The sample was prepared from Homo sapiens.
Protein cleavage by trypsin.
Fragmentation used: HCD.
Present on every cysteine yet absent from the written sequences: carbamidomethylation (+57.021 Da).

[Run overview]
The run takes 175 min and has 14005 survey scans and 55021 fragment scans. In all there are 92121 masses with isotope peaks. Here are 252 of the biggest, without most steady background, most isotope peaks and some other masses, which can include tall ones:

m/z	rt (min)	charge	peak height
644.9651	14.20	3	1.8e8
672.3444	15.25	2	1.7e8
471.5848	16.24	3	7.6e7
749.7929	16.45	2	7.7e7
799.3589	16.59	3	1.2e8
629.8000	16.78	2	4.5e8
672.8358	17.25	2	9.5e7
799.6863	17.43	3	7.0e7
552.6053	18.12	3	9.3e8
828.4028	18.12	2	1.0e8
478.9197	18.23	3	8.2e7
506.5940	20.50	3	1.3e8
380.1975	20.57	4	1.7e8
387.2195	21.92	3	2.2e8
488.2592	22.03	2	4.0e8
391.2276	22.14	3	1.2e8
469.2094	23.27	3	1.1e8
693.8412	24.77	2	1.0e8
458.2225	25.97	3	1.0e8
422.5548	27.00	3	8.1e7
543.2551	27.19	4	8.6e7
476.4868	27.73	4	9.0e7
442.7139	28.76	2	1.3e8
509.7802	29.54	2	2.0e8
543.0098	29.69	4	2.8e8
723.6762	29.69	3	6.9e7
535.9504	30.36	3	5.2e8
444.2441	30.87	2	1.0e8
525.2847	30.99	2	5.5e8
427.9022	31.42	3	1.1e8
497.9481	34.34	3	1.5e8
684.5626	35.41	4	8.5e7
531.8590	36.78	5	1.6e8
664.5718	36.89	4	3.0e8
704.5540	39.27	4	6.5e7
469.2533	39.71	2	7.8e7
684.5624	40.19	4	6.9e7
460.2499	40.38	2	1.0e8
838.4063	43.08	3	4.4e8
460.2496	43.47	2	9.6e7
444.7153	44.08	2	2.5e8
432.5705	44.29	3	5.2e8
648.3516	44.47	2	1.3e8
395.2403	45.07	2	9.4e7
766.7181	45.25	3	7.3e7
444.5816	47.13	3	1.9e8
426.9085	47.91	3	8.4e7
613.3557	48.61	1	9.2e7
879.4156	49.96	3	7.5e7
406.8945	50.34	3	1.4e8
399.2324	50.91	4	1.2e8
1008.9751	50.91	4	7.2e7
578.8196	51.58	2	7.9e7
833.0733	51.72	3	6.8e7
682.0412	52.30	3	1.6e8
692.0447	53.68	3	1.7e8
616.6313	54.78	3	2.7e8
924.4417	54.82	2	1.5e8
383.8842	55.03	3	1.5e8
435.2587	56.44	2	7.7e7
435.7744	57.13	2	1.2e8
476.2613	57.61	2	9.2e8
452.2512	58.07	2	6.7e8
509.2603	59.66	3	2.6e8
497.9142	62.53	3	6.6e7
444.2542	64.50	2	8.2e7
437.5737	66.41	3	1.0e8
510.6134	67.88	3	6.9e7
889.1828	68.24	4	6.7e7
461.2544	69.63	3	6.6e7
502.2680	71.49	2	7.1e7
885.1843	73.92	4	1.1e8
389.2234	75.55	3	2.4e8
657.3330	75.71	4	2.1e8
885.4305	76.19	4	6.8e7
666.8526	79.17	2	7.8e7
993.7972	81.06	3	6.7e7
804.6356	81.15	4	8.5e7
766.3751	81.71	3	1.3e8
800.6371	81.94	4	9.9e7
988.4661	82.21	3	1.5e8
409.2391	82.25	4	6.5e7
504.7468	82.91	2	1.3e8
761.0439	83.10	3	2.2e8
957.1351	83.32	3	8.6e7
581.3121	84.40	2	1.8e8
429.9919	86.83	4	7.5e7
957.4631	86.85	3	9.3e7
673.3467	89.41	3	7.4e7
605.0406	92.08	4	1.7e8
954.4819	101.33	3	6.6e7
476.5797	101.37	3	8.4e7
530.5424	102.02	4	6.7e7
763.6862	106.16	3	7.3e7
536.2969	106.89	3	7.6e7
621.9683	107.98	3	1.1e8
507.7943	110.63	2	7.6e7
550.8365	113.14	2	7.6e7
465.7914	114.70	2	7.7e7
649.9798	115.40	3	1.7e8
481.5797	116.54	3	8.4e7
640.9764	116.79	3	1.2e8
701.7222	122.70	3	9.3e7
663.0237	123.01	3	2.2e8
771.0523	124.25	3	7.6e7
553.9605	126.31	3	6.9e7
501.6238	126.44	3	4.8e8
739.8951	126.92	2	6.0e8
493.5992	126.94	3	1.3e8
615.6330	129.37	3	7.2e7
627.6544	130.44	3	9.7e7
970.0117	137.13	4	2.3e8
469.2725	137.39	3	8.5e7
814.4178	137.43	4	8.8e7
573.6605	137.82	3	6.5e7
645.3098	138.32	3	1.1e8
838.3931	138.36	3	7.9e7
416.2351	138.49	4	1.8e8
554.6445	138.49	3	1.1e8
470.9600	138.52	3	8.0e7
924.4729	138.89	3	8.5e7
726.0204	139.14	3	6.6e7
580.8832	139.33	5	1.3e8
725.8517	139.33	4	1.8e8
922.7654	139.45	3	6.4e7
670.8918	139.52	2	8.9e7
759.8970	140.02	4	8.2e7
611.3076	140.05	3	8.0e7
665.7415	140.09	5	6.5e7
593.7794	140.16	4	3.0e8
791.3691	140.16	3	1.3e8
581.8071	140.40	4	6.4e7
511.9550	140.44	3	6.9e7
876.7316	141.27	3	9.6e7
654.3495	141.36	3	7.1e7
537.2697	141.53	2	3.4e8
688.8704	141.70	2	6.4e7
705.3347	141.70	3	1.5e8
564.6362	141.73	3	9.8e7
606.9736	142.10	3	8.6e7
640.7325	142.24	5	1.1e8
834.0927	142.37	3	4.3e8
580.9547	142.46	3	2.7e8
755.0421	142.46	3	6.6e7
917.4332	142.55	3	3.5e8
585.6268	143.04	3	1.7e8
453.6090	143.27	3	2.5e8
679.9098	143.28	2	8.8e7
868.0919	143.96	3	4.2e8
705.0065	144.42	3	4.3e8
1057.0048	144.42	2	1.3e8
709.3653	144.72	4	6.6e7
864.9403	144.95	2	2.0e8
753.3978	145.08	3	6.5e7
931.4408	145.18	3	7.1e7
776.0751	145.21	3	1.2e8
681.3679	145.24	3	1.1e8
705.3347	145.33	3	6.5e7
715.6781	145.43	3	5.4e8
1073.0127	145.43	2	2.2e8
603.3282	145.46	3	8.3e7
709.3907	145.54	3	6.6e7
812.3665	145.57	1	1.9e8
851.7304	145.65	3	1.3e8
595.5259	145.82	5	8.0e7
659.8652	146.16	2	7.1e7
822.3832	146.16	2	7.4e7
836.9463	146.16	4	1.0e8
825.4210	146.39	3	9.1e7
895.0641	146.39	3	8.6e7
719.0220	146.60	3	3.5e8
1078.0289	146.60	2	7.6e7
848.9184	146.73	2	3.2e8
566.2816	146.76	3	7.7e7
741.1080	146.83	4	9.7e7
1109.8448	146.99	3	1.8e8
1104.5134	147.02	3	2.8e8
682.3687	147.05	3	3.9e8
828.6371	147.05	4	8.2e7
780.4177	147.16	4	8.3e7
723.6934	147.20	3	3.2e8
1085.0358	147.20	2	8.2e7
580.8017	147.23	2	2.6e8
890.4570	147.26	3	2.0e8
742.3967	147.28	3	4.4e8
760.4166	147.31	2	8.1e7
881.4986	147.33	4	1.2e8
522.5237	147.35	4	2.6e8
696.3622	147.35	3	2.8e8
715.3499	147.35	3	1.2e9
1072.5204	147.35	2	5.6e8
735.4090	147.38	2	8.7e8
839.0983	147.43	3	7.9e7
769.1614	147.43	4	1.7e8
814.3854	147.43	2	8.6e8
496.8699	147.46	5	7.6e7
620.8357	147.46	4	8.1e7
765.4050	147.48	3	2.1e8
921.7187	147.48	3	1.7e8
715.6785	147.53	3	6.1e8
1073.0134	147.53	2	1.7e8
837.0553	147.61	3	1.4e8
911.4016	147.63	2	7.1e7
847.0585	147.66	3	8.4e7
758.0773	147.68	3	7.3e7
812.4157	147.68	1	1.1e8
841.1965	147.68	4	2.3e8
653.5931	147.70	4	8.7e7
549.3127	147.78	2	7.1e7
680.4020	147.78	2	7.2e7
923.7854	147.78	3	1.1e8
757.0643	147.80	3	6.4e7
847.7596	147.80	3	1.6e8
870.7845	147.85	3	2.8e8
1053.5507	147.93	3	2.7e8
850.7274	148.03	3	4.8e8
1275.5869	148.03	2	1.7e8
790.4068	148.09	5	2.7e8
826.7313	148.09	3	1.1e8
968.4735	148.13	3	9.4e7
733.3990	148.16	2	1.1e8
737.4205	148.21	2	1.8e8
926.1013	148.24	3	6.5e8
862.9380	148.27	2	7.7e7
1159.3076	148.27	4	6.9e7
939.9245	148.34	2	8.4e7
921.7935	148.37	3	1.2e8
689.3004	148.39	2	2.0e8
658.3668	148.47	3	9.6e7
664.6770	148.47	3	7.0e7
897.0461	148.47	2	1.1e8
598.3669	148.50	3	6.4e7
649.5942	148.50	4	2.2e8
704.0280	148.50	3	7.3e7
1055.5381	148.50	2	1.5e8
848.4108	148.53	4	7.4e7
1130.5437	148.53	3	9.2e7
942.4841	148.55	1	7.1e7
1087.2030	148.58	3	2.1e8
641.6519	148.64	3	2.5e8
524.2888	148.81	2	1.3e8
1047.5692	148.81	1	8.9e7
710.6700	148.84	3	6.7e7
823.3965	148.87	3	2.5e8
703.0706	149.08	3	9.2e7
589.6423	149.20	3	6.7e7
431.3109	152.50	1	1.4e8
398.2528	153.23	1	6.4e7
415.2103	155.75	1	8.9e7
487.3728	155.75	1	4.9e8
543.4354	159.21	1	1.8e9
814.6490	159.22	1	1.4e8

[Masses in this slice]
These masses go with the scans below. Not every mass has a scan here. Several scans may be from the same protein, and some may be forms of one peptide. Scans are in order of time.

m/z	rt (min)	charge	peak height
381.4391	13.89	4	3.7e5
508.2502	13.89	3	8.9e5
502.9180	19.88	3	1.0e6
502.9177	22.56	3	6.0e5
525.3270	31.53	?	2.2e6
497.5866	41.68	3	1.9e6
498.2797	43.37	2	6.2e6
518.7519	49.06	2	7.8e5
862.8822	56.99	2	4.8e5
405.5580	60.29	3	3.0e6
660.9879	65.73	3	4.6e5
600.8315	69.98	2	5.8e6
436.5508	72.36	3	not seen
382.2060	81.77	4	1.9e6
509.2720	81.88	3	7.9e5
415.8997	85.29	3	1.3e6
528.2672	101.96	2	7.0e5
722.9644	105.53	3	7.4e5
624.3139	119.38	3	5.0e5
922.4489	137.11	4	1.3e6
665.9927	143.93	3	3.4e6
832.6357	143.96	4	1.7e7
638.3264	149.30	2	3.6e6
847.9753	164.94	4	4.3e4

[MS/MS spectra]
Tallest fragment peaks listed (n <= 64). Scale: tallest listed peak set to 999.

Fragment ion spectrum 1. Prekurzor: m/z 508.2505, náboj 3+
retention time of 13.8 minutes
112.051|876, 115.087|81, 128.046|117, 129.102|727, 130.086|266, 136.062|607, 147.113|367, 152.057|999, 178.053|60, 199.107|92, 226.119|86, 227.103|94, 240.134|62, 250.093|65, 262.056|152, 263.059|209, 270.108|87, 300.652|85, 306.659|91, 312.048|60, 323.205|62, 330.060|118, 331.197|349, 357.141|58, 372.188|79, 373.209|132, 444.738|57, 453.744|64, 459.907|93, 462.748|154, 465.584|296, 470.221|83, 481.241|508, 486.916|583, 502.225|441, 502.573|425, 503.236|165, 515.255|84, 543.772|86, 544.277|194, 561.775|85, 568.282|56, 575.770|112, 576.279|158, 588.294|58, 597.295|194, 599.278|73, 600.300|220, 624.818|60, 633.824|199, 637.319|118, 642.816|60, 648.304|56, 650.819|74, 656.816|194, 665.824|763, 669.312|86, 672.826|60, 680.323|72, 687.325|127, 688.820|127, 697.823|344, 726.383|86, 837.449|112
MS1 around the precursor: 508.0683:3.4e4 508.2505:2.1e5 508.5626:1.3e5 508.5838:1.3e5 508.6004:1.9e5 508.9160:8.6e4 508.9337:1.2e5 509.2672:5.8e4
First choice: KGADGVM(+15.99)RTM(+15.99)APEK
Estimated probability: 90%
Assigned peaks: 129.10 y1-H2O, 130.09 y1-NH3, 147.11 y1, 240.13 b3-NH3, 372.19 b4, 373.21 y3, 486.92 p-CH4SO^3+, 502.57 p-NH3^3+, 544.28 y10-CH4SO^2+, 575.77 b11^2+, 576.28 y10^2+, 665.82 y13-CH4SO^2+, 669.31 y12^2+, 688.82 b13^2+, 697.82 y13^2+

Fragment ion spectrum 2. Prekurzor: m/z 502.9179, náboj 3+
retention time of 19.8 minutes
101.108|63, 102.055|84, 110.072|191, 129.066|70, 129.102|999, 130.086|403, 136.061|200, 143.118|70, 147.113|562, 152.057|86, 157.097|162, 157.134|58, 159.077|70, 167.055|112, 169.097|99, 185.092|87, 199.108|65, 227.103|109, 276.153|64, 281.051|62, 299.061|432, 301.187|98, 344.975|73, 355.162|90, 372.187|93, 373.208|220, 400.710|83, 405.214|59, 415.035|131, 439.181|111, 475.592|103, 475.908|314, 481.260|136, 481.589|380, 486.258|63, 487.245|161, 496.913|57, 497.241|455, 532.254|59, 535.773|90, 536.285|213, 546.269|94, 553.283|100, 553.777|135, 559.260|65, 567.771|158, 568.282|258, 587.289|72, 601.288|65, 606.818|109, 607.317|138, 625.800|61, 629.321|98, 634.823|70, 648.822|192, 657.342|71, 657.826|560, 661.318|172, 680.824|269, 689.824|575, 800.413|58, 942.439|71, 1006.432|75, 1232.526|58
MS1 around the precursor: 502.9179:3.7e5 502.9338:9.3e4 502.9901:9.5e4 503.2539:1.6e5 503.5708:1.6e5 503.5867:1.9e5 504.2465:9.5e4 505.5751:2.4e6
Relative to scan 1, the neutral mass is about 16.00 Da lighter. Shared peaks include that scan's b4, y1 and y3. Moved by the same mass, divided by the ion's charge: that scan's b11^2+ to 567.77, b13^2+ to 680.82, y10^2+ to 568.28, y12^2+ to 661.32, y13^2+ to 689.82.
First choice: KGADGVMRTM(+15.99)APEK
Estimated probability: 55%
Lower-ranked matches: KGADGVM(+15.99)RTMAPEK (prob. 45%)
The doubt is over which residue is modified.
Assigned peaks, assuming the first: 101.11 a1, 102.06 imm. E, 129.10 y1-H2O, 130.09 y1-NH3, 147.11 y1, 169.10 b2-NH3, 276.15 y2, 355.16 b4-NH3, 372.19 b4, 373.21 y3, 481.59 p-CH4SO^3+, 496.91 p-H2O^3+, 497.24 p-NH3^3+, 532.25 b10^2+, 536.29 y10-CH4SO^2+, 559.26 b11-NH3^2+, 567.77 b11^2+, 568.28 y10^2+, 625.80 y11^2+, 657.83 y13-CH4SO^2+, 661.32 y12^2+, 680.82 b13^2+, 689.82 y13^2+

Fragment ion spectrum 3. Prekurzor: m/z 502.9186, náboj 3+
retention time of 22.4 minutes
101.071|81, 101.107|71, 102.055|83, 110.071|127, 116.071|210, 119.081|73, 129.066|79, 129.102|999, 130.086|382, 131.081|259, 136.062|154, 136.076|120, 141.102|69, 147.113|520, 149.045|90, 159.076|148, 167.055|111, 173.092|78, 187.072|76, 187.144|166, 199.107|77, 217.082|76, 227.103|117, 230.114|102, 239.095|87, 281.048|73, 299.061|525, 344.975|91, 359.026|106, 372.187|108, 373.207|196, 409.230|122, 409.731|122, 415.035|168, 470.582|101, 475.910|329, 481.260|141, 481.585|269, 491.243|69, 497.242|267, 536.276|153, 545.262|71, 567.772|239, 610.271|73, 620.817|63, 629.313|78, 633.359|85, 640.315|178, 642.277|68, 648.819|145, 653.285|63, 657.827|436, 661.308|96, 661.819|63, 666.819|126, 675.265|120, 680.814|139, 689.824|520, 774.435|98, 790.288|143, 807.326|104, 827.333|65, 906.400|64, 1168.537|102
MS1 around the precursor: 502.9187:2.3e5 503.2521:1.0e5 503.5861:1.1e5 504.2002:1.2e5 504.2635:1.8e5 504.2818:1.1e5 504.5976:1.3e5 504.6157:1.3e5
First choice: KGADGVMRTM(+15.99)APEK
Estimated probability: 45%
Lower-ranked matches: KGADGVM(+15.99)RTMAPEK (prob. 40%)
The doubt is over which residue is modified.
Assigned peaks, assuming the first: 101.11 a1, 102.06 imm. E, 129.10 y1-H2O, 130.09 y1-NH3, 147.11 y1, 372.19 b4, 373.21 y3, 481.59 p-CH4SO^3+, 497.24 p-NH3^3+, 567.77 b11^2+, 629.31 y12-CH4SO^2+, 657.83 y13-CH4SO^2+, 661.31 y12^2+, 680.81 b13^2+, 689.82 y13^2+

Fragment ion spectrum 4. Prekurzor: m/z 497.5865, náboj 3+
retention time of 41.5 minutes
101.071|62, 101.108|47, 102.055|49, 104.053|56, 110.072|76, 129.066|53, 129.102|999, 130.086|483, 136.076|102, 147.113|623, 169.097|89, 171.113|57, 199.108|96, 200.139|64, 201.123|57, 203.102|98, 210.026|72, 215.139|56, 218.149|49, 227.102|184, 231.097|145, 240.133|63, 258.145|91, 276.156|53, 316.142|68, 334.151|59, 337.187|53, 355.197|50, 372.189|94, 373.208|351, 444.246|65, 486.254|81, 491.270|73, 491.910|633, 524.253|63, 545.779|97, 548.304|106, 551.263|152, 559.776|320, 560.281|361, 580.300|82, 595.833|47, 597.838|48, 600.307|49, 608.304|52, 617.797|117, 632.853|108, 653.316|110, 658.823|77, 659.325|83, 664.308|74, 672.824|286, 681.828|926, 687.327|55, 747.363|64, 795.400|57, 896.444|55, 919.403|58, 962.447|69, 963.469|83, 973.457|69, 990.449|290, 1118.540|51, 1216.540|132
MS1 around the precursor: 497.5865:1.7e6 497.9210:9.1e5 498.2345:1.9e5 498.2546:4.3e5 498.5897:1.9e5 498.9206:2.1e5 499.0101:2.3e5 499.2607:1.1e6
Relative to scan 1, this peptide measures about 31.99 Da lighter. The peaks in common include scan 1's b4, y1 and y3. Moved by the same mass, divided by the ion's charge: scan 1's b11^2+ to 559.78, b13^2+ to 672.82, y10^2+ to 560.28, y12^2+ to 653.32, y13^2+ to 681.83.
First choice: KGADGVMRTMAPEK
Estimated probability: 99%
Assigned peaks: 101.07 internal-GA-CO, 101.11 a1, 102.06 imm. E, 104.05 imm. M, 129.07 internal-GA, 129.10 y1-H2O, 130.09 y1-NH3, 147.11 y1, 169.10 b2-NH3, 199.11 internal-PE-CO, 227.10 internal-PE, 240.13 b3-NH3, 258.15 y2-H2O, 276.16 y2, 355.20 y3-H2O, 372.19 b4, 373.21 y3, 444.25 y4, 491.91 p-NH3^3+, 524.25 b10^2+, 551.26 b11-NH3^2+, 559.78 b11^2+, 560.28 y10^2+, 608.30 b12^2+, 617.80 y11^2+, 653.32 y12^2+, 659.33 b7, 664.31 b13-NH3^2+, 672.82 b13^2+, 681.83 y13^2+, 963.47 y8, 1118.54 b11

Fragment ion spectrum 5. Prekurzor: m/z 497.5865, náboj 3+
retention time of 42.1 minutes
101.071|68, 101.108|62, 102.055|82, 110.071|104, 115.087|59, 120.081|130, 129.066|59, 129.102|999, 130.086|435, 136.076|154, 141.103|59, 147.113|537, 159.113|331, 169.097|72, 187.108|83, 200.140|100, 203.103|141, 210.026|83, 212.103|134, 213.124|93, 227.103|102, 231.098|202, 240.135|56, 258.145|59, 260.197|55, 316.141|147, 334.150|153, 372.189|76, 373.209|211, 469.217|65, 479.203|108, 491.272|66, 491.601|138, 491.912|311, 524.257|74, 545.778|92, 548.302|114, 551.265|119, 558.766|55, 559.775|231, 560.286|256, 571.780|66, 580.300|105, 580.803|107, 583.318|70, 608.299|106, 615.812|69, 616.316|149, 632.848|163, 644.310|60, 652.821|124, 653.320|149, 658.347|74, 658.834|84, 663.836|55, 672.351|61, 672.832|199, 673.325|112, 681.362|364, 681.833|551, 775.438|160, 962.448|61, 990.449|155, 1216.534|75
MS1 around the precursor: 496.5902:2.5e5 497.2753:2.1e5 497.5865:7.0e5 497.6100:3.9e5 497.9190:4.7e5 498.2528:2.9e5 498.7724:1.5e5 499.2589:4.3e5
The same precursor as scan 4. The peaks in common include scan 4's b11^2+, b12^2+, b13^2+, y1, y3, y10^2+, y12^2+ and y13^2+.
First choice: KGADGVMRTMAPEK
Estimated probability: 99%
Assigned peaks: 101.11 a1, 102.06 imm. E, 129.10 y1-H2O, 130.09 y1-NH3, 147.11 y1, 169.10 b2-NH3, 187.11 y3^2+, 240.14 b3-NH3, 258.15 y2-H2O, 372.19 b4, 373.21 y3, 491.91 p-NH3^3+, 524.26 b10^2+, 551.27 b11-NH3^2+, 559.78 b11^2+, 560.29 y10^2+, 608.30 b12^2+, 644.31 y12-H2O^2+, 653.32 y12^2+, 672.83 b13^2+, 673.33 y13-NH3^2+, 681.83 y13^2+

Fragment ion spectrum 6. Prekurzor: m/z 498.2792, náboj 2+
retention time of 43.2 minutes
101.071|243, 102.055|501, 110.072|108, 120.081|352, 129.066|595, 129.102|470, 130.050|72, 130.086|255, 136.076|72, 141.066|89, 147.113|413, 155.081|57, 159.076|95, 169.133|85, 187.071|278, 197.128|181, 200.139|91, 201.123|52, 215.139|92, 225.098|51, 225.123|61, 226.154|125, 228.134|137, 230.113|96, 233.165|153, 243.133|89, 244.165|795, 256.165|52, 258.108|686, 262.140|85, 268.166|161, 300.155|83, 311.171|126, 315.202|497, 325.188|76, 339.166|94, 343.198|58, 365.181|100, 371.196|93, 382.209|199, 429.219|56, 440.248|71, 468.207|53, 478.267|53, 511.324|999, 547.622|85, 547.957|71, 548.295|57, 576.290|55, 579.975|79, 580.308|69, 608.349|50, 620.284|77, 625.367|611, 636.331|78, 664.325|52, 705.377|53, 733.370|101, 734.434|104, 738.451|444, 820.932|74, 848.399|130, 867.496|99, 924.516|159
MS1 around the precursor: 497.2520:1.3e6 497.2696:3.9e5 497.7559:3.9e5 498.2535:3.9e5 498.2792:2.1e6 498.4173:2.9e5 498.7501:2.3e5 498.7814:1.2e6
First choice: AGELNPVAPK
Estimated probability: 99%
Assigned peaks: 101.07 a2, 102.06 imm. E, 129.07 b2, 129.10 y1-H2O, 130.09 y1-NH3, 147.11 y1, 159.08 internal-GE-CO, 169.13 internal-PV-CO, 187.07 internal-GE, 197.13 internal-PV, 200.14 internal-LN-CO, 215.14 internal-EL-CO, 225.12 internal-EL-H2O, 226.15 y2-H2O, 228.13 internal-LN, 230.11 a3, 243.13 internal-EL, 244.17 y2, 256.17 y5^2+, 258.11 b3, 268.17 internal-PVA, 300.16 internal-GEL, 311.17 internal-NPV, 315.20 y3, 325.19 internal-LNP, 343.20 a4, 371.20 b4, 382.21 internal-NPVA, 468.21 b5-NH3, 511.32 y5, 625.37 y6, 664.33 b7-NH3, 738.45 y7, 867.50 y8, 924.52 y9

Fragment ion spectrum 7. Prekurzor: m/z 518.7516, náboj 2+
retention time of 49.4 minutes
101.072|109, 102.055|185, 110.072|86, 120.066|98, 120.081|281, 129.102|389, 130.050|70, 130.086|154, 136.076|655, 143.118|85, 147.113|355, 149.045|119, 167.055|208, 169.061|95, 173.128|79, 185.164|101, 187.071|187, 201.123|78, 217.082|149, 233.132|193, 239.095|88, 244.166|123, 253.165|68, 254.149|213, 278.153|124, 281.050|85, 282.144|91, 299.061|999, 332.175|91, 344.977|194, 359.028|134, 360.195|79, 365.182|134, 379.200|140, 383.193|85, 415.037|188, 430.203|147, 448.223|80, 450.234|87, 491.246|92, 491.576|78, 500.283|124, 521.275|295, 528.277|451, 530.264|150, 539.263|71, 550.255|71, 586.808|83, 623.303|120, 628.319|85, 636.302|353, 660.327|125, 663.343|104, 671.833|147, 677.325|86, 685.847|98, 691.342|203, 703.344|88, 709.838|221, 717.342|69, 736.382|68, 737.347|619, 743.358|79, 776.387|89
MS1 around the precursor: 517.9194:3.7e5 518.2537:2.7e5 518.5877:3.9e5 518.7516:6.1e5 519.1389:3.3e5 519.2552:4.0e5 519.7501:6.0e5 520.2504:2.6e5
First choice: EGITDAATMK
Estimated probability: 99%
Assigned peaks: 102.06 a1, 129.10 y1-H2O, 130.09 y1-NH3, 147.11 y1, 169.06 b2-H2O, 187.07 b2, 278.15 y2, 282.14 b3-H2O, 379.20 y3, 383.19 b4-H2O, 450.23 y4, 521.28 y5, 636.30 y6, 737.35 y7

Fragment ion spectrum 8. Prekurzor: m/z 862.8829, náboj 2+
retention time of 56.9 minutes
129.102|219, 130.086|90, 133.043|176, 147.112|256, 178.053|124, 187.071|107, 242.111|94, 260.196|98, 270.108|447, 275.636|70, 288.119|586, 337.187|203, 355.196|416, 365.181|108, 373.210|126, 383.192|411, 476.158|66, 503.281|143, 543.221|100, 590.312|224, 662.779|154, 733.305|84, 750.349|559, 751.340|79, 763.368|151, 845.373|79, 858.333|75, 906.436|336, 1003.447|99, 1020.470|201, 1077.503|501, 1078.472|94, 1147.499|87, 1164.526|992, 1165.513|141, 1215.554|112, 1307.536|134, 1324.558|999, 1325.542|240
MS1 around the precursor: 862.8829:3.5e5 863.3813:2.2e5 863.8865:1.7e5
First choice: EGTICSGNGVCSNELK
Estimated probability: 99%
Assigned peaks: 129.10 y1-H2O, 130.09 y1-NH3, 133.04 imm. C(cam), 147.11 y1, 187.07 b2, 260.20 y2, 270.11 b3-H2O, 288.12 b3, 383.19 b4-H2O, 503.28 y4, 543.22 b5-H2O, 590.31 y5, 662.78 y12^2+, 750.35 y6, 858.33 b9-H2O, 906.44 y8, 1003.45 y9-NH3, 1020.47 y9, 1077.50 y10, 1147.50 y11-NH3, 1164.53 y11, 1307.54 y12-NH3, 1324.56 y12

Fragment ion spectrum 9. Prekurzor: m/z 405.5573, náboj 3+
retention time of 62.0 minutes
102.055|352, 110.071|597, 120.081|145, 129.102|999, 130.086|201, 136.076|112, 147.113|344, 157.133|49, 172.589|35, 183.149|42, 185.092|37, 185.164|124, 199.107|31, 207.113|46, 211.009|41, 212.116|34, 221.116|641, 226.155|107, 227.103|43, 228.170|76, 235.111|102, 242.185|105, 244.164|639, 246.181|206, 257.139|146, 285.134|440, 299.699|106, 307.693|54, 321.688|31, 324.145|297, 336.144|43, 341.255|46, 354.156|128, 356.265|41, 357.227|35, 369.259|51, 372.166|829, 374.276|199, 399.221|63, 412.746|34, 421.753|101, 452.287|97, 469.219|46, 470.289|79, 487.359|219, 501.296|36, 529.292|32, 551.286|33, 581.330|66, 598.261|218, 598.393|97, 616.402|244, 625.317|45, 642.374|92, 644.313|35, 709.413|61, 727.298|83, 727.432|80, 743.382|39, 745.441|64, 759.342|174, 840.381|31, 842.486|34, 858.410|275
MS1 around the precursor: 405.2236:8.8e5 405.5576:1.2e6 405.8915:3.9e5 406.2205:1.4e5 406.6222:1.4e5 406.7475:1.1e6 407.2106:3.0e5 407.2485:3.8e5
First choice: IVRLCVDDPK
Estimated probability: 90%
Assigned peaks: 129.10 y1-H2O, 130.09 y1-NH3, 147.11 y1, 185.16 a2, 226.16 y2-H2O, 244.16 y2, 321.69 b5^2+, 369.26 b3, 551.29 y9^2+, 642.37 b5
Likely interfering peptide: HFSPEELKVK/3 at m/z 405.22, with 246.18 y2, 285.13 b2, 372.17 b3, 374.28 y3, 469.22 b4, 487.36 y4, 598.26 b5, 616.40 y5, 727.30 b6, 745.44 y6, 840.38 b7

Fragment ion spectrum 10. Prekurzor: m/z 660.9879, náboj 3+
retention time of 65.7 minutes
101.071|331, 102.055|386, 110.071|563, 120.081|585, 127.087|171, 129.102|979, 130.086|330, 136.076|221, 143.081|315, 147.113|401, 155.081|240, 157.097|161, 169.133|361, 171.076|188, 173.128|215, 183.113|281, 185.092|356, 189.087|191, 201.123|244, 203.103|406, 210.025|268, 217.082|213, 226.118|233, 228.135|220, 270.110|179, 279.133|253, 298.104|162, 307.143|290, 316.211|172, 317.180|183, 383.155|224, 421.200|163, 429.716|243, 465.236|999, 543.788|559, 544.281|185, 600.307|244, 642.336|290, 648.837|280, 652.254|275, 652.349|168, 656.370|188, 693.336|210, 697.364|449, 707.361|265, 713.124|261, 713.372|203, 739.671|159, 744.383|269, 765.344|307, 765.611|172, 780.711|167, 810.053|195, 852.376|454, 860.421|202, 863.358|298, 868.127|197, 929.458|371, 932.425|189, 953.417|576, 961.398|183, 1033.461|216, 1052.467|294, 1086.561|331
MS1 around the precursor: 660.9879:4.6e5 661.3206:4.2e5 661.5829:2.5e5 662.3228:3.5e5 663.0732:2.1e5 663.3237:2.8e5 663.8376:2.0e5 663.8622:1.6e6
First choice: M(+15.99)RLAQQNAVTSLSEECK
Estimated probability: 99%
Assigned peaks: 101.07 imm. Q, 102.06 imm. E, 129.10 y1-H2O, 130.09 y1-NH3, 147.11 y1, 307.14 y2, 421.20 b7-NH3^2+, 429.72 b7^2+, 465.24 b8^2+, 652.25 y5, 744.38 b6, 765.34 y6, 852.38 y7, 929.46 b8, 953.42 y8

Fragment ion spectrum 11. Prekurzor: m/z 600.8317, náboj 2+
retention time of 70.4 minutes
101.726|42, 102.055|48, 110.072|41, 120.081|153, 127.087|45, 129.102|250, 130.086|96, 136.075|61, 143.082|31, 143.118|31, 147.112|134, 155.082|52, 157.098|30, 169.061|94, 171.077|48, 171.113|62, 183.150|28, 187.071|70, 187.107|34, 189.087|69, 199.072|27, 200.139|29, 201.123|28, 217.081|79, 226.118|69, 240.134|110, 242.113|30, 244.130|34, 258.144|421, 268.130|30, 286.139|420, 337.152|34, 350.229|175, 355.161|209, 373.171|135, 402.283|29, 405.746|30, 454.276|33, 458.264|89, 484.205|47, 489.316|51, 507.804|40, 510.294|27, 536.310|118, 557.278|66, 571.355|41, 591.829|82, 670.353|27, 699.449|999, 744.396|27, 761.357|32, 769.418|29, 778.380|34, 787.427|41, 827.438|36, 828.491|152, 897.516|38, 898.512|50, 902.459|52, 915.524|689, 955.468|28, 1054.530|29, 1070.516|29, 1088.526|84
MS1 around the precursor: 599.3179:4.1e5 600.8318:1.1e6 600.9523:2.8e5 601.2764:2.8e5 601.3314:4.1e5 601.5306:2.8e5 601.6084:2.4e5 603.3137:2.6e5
First choice: (+42.01)-SGVSEPLSRVK
Estimated probability: 99%
Assigned peaks: 102.06 a1, 129.10 y1-H2O, 130.09 y1-NH3, 147.11 y1, 157.10 internal-GV, 169.06 b2-H2O, 187.07 b2, 187.11 internal-VS, 189.09 internal-SE-CO, 199.07 internal-SE-H2O, 201.12 internal-LS, 217.08 internal-SE, 226.12 internal-GVS-H2O, 244.13 internal-GVS, 258.14 a3, 268.13 b3-H2O, 286.14 b3, 350.23 y6^2+, 355.16 b4-H2O, 373.17 b4, 402.28 y3, 405.75 y7-H2O^2+, 454.28 internal-PLSR, 458.26 y8^2+, 484.21 b5-H2O, 489.32 y4, 507.80 y9^2+, 536.31 y10^2+, 591.83 p-H2O^2+, 699.45 y6, 828.49 y7, 897.52 y8-H2O, 915.52 y8

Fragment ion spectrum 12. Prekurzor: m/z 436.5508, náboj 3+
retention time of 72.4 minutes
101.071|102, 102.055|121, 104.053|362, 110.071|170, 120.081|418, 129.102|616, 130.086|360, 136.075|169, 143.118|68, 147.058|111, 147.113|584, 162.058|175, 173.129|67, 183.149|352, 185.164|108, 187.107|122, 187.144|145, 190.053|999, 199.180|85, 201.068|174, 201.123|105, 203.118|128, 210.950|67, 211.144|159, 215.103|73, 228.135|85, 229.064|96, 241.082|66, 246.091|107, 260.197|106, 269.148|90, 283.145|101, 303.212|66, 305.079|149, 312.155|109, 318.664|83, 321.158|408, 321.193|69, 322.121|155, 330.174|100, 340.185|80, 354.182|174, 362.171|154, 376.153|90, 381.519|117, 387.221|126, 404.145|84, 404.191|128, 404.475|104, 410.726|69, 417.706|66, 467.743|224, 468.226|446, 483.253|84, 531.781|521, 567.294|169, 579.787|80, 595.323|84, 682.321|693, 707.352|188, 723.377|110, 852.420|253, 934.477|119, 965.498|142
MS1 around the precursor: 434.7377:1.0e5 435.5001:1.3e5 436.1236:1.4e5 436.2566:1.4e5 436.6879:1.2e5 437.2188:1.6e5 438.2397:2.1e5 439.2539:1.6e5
First choice: MNPLEQYERK
Estimated probability: 99%
Assigned peaks: 101.07 imm. Q, 102.06 imm. E, 104.05 imm. M, 129.10 y1-H2O, 130.09 y1-NH3, 136.08 imm. Y, 147.11 y1, 229.06 b2-NH3, 246.09 b2, 303.21 y2, 340.19 internal-PLE, 417.71 y6-H2O^2+, 483.25 y7^2+, 531.78 y8^2+, 595.32 y4, 723.38 y5, 852.42 y6, 965.50 y7

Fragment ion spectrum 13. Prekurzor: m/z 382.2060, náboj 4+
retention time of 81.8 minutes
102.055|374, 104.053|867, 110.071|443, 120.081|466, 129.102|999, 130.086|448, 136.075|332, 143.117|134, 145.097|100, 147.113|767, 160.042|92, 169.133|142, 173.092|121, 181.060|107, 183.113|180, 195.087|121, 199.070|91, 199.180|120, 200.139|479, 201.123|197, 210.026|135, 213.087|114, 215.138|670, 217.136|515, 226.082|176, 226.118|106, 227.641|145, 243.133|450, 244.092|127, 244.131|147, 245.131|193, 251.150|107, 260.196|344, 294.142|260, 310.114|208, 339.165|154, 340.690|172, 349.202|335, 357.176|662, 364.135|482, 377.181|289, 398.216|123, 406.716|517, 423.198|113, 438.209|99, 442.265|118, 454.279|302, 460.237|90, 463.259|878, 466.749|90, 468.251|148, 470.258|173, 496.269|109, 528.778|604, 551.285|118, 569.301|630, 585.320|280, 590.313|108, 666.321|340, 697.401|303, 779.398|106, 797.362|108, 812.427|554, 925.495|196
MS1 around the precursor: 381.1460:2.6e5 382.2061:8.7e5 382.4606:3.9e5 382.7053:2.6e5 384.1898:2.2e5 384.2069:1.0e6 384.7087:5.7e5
First choice: LENLMLDKDGHIK
Estimated probability: 99%
Assigned peaks: 102.06 imm. E, 104.05 imm. M, 110.07 imm. H, 129.10 y1-H2O, 130.09 y1-NH3, 147.11 y1, 195.09 internal-GH, 215.14 a2, 217.14 internal-LM-CO, 226.08 internal-EN-H2O, 227.64 y4^2+, 243.13 b2, 244.09 internal-EN, 244.13 internal-DK, 245.13 internal-LM, 251.15 internal-HI, 260.20 y2, 310.11 internal-DGH, 339.17 b3-H2O, 340.69 y6-NH3^2+, 349.20 y6^2+, 357.18 b3, 406.72 y7^2+, 423.20 internal-DGHI, 438.21 internal-KDGH, 442.27 a4, 454.28 y4, 463.26 y8^2+, 470.26 b4, 528.78 y9^2+, 551.29 y5-H2O, 569.30 y5, 585.32 y10^2+, 697.40 y6, 812.43 y7

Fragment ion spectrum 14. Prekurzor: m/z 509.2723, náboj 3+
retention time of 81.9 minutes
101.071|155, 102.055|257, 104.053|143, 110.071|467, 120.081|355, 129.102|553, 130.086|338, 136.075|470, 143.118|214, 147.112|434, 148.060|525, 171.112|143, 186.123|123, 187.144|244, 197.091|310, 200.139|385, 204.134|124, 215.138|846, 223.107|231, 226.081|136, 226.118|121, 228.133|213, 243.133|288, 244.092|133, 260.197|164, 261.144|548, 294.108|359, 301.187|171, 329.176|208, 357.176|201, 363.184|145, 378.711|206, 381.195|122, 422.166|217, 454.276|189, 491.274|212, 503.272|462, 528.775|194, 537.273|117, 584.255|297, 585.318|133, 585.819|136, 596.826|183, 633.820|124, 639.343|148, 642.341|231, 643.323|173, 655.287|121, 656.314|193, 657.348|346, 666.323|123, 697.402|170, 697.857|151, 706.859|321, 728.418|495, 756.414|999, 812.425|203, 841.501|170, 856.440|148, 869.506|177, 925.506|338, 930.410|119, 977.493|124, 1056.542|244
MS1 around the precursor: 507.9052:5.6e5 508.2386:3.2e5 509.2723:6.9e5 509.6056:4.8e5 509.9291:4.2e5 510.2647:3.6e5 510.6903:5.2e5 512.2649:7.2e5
The same neutral mass as scan 13, in a different charge state and at about the same time. Recurring here: scan 13's b3, y1, y2, y4, y6, y7, y9^2+ and y10^2+.
First choice: LENLMLDKDGHIK
Estimated probability: 99%
Assigned peaks: 102.06 imm. E, 104.05 imm. M, 110.07 imm. H, 129.10 y1-H2O, 130.09 y1-NH3, 147.11 y1, 215.14 a2, 243.13 b2, 260.20 y2, 357.18 b3, 454.28 y4, 503.27 p-H2O^3+, 528.78 y9^2+, 585.32 y10^2+, 585.82 y10^2+ iso1, 642.34 y11^2+, 697.40 y6, 697.86 y12-H2O^2+, 706.86 y12^2+, 812.43 y7, 925.51 y8, 1056.54 y9

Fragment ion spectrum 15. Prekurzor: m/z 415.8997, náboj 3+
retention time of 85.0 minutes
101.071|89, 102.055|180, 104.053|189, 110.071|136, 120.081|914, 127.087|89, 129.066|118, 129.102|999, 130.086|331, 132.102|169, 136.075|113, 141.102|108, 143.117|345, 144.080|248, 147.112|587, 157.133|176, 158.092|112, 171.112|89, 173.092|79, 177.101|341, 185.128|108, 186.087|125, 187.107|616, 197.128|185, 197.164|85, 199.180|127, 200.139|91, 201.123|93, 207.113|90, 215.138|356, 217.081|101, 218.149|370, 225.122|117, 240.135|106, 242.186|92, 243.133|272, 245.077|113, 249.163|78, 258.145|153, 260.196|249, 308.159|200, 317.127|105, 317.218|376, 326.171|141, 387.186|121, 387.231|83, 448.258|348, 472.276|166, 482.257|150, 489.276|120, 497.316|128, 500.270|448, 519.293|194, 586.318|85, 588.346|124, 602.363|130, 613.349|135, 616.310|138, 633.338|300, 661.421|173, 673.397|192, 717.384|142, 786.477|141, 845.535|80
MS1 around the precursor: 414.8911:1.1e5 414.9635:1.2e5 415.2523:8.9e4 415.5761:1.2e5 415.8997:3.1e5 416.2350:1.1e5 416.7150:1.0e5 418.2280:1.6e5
First choice: KEELLNAMVAK
Estimated probability: 99%
Assigned peaks: 102.06 imm. E, 104.05 imm. M, 129.10 y1-H2O, 130.09 y1-NH3, 147.11 y1, 200.14 y2-H2O, 201.12 y2-NH3, 218.15 y2, 240.14 b2-H2O, 258.15 b2, 317.13 internal-NAM, 317.22 y3, 387.19 b3, 448.26 y4, 472.28 a4, 482.26 b4-H2O, 500.27 b4, 519.29 y5, 613.35 b5, 616.31 y6-NH3, 633.34 y6

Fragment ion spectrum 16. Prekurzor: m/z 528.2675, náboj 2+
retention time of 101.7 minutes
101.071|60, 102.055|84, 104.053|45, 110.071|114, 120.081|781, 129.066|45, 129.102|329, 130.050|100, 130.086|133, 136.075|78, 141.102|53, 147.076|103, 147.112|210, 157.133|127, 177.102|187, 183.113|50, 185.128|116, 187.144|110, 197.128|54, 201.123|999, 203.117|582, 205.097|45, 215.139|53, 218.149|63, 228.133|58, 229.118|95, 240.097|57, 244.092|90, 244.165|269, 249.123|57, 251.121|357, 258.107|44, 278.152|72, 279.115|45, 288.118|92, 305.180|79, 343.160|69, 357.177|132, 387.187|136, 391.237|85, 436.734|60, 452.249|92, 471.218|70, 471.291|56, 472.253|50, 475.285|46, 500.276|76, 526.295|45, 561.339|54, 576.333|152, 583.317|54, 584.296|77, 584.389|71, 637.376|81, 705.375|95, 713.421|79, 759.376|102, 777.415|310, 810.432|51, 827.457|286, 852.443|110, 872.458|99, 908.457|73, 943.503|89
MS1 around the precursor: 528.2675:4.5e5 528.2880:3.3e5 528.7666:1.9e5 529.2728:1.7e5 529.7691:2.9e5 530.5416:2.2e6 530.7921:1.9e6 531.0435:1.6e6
First choice: FMSEAVIMK
Estimated probability: 99%
Assigned peaks: 102.06 imm. E, 104.05 imm. M, 120.08 imm. F, 129.10 y1-H2O, 130.09 y1-NH3, 147.11 y1, 251.12 a2, 278.15 y2, 279.12 b2, 288.12 internal-SEA, 387.19 internal-SEAV, 391.24 y3, 561.34 y5, 777.42 y7, 908.46 y8
Likely interfering peptide: DINELNLPK/2 at m/z 528.29, with 229.12 b2, 244.17 y2, 343.16 b3, 471.29 y4, 713.42 y6, 827.46 y7

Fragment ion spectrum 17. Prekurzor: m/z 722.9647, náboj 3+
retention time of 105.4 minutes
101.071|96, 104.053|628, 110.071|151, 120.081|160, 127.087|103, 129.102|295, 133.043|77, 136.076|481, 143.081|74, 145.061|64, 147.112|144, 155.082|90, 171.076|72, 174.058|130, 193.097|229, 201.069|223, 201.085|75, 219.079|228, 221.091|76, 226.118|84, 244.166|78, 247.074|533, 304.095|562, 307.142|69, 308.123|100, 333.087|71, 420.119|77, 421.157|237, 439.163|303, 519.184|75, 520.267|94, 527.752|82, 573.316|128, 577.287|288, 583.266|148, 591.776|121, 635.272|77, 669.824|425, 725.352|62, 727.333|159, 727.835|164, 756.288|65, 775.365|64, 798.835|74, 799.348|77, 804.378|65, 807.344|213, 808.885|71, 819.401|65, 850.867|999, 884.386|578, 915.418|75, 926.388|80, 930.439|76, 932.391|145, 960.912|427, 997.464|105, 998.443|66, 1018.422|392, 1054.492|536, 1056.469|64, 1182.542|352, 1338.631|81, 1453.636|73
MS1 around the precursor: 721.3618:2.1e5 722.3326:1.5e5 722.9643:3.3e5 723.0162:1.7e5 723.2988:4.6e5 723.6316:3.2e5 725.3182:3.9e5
First choice: MDGYSCDGVQGICFGGRCK
Estimated probability: 99%
Assigned peaks: 101.07 imm. Q, 104.05 imm. M, 120.08 imm. F, 129.10 y1-H2O, 133.04 imm. C(cam), 136.08 imm. Y, 147.11 y1, 193.10 internal-GY-CO, 219.08 a2, 221.09 internal-GY, 247.07 b2, 304.10 b3, 307.14 y2, 308.12 internal-GYS, 333.09 internal-CDG, 420.12 internal-SCDG, 520.27 y4, 527.75 y9^2+, 577.29 y5, 583.27 y10-NH3^2+, 591.78 y10^2+, 669.82 y12^2+, 727.33 y13^2+, 727.84 y13^2+ iso1, 798.84 y14-NH3^2+, 807.34 y14^2+, 850.87 y15^2+, 884.39 y7, 932.39 y16^2+, 960.91 y17^2+, 997.46 y8, 1018.42 y18^2+, 1054.49 y9, 1182.54 y10, 1338.63 y12

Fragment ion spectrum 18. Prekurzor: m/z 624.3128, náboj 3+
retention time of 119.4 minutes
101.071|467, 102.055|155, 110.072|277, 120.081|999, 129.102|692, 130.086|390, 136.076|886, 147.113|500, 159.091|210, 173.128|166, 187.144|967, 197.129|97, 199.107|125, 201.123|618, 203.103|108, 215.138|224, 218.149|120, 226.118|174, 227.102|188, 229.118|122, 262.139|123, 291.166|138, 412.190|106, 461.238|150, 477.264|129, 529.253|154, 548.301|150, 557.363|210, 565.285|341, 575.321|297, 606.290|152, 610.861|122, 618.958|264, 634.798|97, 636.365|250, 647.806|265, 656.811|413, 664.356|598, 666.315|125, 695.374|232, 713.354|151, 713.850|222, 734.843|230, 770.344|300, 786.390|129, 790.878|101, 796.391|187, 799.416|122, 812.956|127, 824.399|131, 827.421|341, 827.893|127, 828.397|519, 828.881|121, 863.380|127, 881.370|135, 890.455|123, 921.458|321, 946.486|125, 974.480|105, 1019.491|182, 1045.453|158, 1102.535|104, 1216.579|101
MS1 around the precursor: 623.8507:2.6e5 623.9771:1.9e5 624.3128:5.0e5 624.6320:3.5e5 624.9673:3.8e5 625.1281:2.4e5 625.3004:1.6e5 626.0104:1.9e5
First choice: no peptide assigned

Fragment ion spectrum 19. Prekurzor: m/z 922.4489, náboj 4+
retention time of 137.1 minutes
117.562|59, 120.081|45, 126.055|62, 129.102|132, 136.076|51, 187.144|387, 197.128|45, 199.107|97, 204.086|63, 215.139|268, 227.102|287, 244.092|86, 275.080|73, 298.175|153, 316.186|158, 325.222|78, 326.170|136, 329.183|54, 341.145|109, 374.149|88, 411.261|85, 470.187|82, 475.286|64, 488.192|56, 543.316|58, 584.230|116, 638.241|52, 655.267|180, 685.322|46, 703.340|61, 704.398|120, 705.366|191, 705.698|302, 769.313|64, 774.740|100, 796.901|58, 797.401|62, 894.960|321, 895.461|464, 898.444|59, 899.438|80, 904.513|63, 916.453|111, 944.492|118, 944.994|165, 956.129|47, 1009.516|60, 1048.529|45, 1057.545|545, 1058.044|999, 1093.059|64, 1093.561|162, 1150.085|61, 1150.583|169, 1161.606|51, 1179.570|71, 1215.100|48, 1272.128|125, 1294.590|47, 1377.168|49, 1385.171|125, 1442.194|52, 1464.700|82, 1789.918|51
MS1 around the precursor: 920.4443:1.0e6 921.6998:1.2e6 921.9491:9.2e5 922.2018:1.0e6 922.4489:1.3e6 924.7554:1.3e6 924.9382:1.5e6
First choice: TLTLNCVNPENEN(+0.98)APEVPVKGLDCDTVTQAKEK as its M+2 isotope
Estimated probability: 70%
Lower-ranked matches: TLTLNCVNPEN(+0.98)ENAPEVPVKGLDCDTVTQAKEK as its M+2 isotope (prob. 20%)
Assigned peaks, assuming the first: 129.10 y1-H2O, 187.14 a2, 197.13 b2-H2O, 199.11 internal-PE-CO, 215.14 b2, 227.10 internal-PE, 244.09 internal-EN, 275.08 internal-NC, 298.18 b3-H2O, 316.19 b3, 325.22 internal-PVK, 326.17 internal-PEV, 329.18 internal-TLN, 341.15 internal-NPE, 374.15 internal-NCV, 411.26 b4-H2O, 470.19 internal-PENE, 475.29 y4, 488.19 internal-NCVN, 543.32 b5, 685.32 b6-H2O, 703.34 b6, 704.40 y6, 705.37 y19^3+, 705.70 y19^3+ iso1, 796.90 y14^2+, 797.40 y14^2+ iso1, 894.96 y16^2+, 895.46 y16^2+ iso1, 898.44 b8-H2O, 899.44 b8-NH3, 904.51 y8, 916.45 b8, 944.49 y17^2+, 944.99 y17^2+ iso1, 1048.53 y19-H2O^2+, 1057.55 y19^2+, 1058.04 y19^2+ iso1, 1093.06 y20^2+, 1093.56 y20^2+ iso1, 1150.58 y21^2+, 1179.57 y10, 1215.10 y22^2+, 1272.13 y23^2+, 1294.59 y11, 1385.17 y25^2+, 1442.19 y26^2+, 1464.70 y13

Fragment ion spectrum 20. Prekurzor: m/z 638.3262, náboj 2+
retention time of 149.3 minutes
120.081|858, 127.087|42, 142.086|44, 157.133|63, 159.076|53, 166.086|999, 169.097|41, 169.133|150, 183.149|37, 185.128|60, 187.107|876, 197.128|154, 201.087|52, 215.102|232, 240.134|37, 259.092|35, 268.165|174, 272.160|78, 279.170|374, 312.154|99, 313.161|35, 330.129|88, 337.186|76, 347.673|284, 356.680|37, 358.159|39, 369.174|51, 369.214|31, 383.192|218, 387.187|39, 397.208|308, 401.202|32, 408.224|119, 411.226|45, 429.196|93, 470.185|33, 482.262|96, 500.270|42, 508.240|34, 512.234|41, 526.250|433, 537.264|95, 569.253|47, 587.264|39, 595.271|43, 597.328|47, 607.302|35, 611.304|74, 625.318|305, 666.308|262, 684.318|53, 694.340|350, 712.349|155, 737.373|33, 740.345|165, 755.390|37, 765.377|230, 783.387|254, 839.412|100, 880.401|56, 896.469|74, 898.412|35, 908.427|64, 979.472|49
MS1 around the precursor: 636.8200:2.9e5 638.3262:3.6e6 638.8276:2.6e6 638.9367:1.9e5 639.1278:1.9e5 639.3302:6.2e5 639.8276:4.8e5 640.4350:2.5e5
First choice: DVPVAEEVSALF
Estimated probability: 99%
Assigned peaks: 120.08 imm. F, 157.13 internal-AL-CO, 159.08 internal-SA, 166.09 y1, 169.13 internal-VP-CO, 185.13 internal-AL, 187.11 a2, 197.13 internal-VP, 201.09 internal-AE, 215.10 b2, 259.09 internal-EE, 268.17 internal-PVA, 272.16 internal-SAL, 279.17 y2, 312.15 b3, 330.13 internal-AEE, 358.16 internal-EEV, 387.19 internal-EVSA, 397.21 internal-PVAE, 411.23 b4, 429.20 internal-VAEE, 482.26 b5, 526.25 internal-PVAEE, 611.30 b6, 625.32 internal-PVAEEV, 712.35 a7, 740.35 b7, 839.41 b8, 908.43 b9-H2O, 979.47 b10-H2O

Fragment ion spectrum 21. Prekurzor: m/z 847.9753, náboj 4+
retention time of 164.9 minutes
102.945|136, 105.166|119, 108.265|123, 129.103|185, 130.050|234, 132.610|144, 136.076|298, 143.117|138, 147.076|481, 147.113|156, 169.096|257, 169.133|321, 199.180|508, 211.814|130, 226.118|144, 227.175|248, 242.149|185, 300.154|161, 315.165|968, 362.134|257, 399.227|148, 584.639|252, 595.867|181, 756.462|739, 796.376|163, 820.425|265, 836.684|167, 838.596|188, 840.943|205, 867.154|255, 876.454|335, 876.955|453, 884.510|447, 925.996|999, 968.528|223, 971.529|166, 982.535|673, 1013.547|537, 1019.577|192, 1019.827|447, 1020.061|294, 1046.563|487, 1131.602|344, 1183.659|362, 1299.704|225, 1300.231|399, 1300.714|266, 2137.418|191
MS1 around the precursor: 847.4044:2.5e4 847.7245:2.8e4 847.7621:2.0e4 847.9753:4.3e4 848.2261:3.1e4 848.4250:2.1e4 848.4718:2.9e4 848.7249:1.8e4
First choice: QIRSIRCLPLEEGQAVLQLGIEGAPQALSIK as its M+1 isotope
Estimated probability: 90%
Assigned peaks: 129.10 y1-H2O, 147.11 y1, 169.10 internal-AP, 226.12 internal-PQ, 242.15 b2, 300.15 internal-GIE, 584.64 b15^3+, 756.46 y7, 840.94 b14^2+, 876.45 b15^2+, 876.96 b15^2+ iso1, 884.51 y9, 926.00 b16^2+, 968.53 y27^3+, 982.54 b17^2+, 1013.55 y10, 1046.56 b18^2+, 1131.60 b20^2+, 1183.66 y12

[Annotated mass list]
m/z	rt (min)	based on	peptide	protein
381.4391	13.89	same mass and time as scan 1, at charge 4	KGADGVM(+15.99)RTM(+15.99)APEK	SNAP91
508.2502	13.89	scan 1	KGADGVM(+15.99)RTM(+15.99)APEK	SNAP91
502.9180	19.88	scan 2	KGADGVMRTM(+15.99)APEK (site uncertain)	SNAP91
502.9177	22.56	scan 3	KGADGVMRTM(+15.99)APEK (site uncertain)	SNAP91
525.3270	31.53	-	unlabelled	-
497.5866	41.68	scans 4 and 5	KGADGVMRTMAPEK	SNAP91
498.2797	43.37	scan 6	AGELNPVAPK	AP3D1
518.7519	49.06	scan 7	EGITDAATMK	AKT3
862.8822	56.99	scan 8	EGTICSGNGVCSNELK	ADAM22
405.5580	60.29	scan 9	IVRLCVDDPK	PLXNA1
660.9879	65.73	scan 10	M(+15.99)RLAQQNAVTSLSEECK	PTK2B
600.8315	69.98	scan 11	(+42.01)-SGVSEPLSRVK	PTK2B
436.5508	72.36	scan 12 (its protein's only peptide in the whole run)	MNPLEQYERK	APLP1 (rests on one peptide)
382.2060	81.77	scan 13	LENLMLDKDGHIK	AKT3 (or a close relative)
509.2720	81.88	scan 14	LENLMLDKDGHIK	AKT3 (or a close relative)
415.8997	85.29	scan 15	KEELLNAMVAK	CORO7 (or a close relative)
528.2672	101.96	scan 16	FMSEAVIMK	PTK2B
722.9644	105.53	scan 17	MDGYSCDGVQGICFGGRCK	ADAM22
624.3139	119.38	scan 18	unlabelled	-
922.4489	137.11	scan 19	TLTLNCVNPENEN(+0.98)APEVPVKGLDCDTVTQAKEK as its M+2 isotope (uncertain)	PLXNA1
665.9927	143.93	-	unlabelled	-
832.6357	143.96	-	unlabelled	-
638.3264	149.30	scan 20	DVPVAEEVSALF	AP3D1
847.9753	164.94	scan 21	QIRSIRCLPLEEGQAVLQLGIEGAPQALSIK as its M+1 isotope	PTK2B

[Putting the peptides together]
- Scans 6 and 20: 2 peptides of AP-3 complex subunit delta-1 (AP3D1, O14617). These scans cover residues 589-610 of its 1153 residues.
- Scans 7, 13 and 14: 2 peptides of RAC-gamma serine/threonine-protein kinase (AKT3, Q9Y243). These scans cover residues 274-286 and 295-304 of its 479 residues. 1 of the peptides could also come from a close relative.
- Scans 8 and 17: 2 peptides of Disintegrin and metalloproteinase domain-containing protein 22 (ADAM22, Q9P0K1). These scans cover residues 530-548 and 684-699 of its 906 residues.
- Scans 9 and 19: 2 peptides of Plexin-A1 (PLXNA1, Q9UIW2). These scans cover residues 282-291 and 1502-1534 of its 1896 residues.
- Scans 10, 11, 16 and 21: 4 peptides of Protein-tyrosine kinase 2-beta (PTK2B, Q14289). These scans cover residues 2-12, 304-334, 471-479 and 957-973 of its 1009 residues.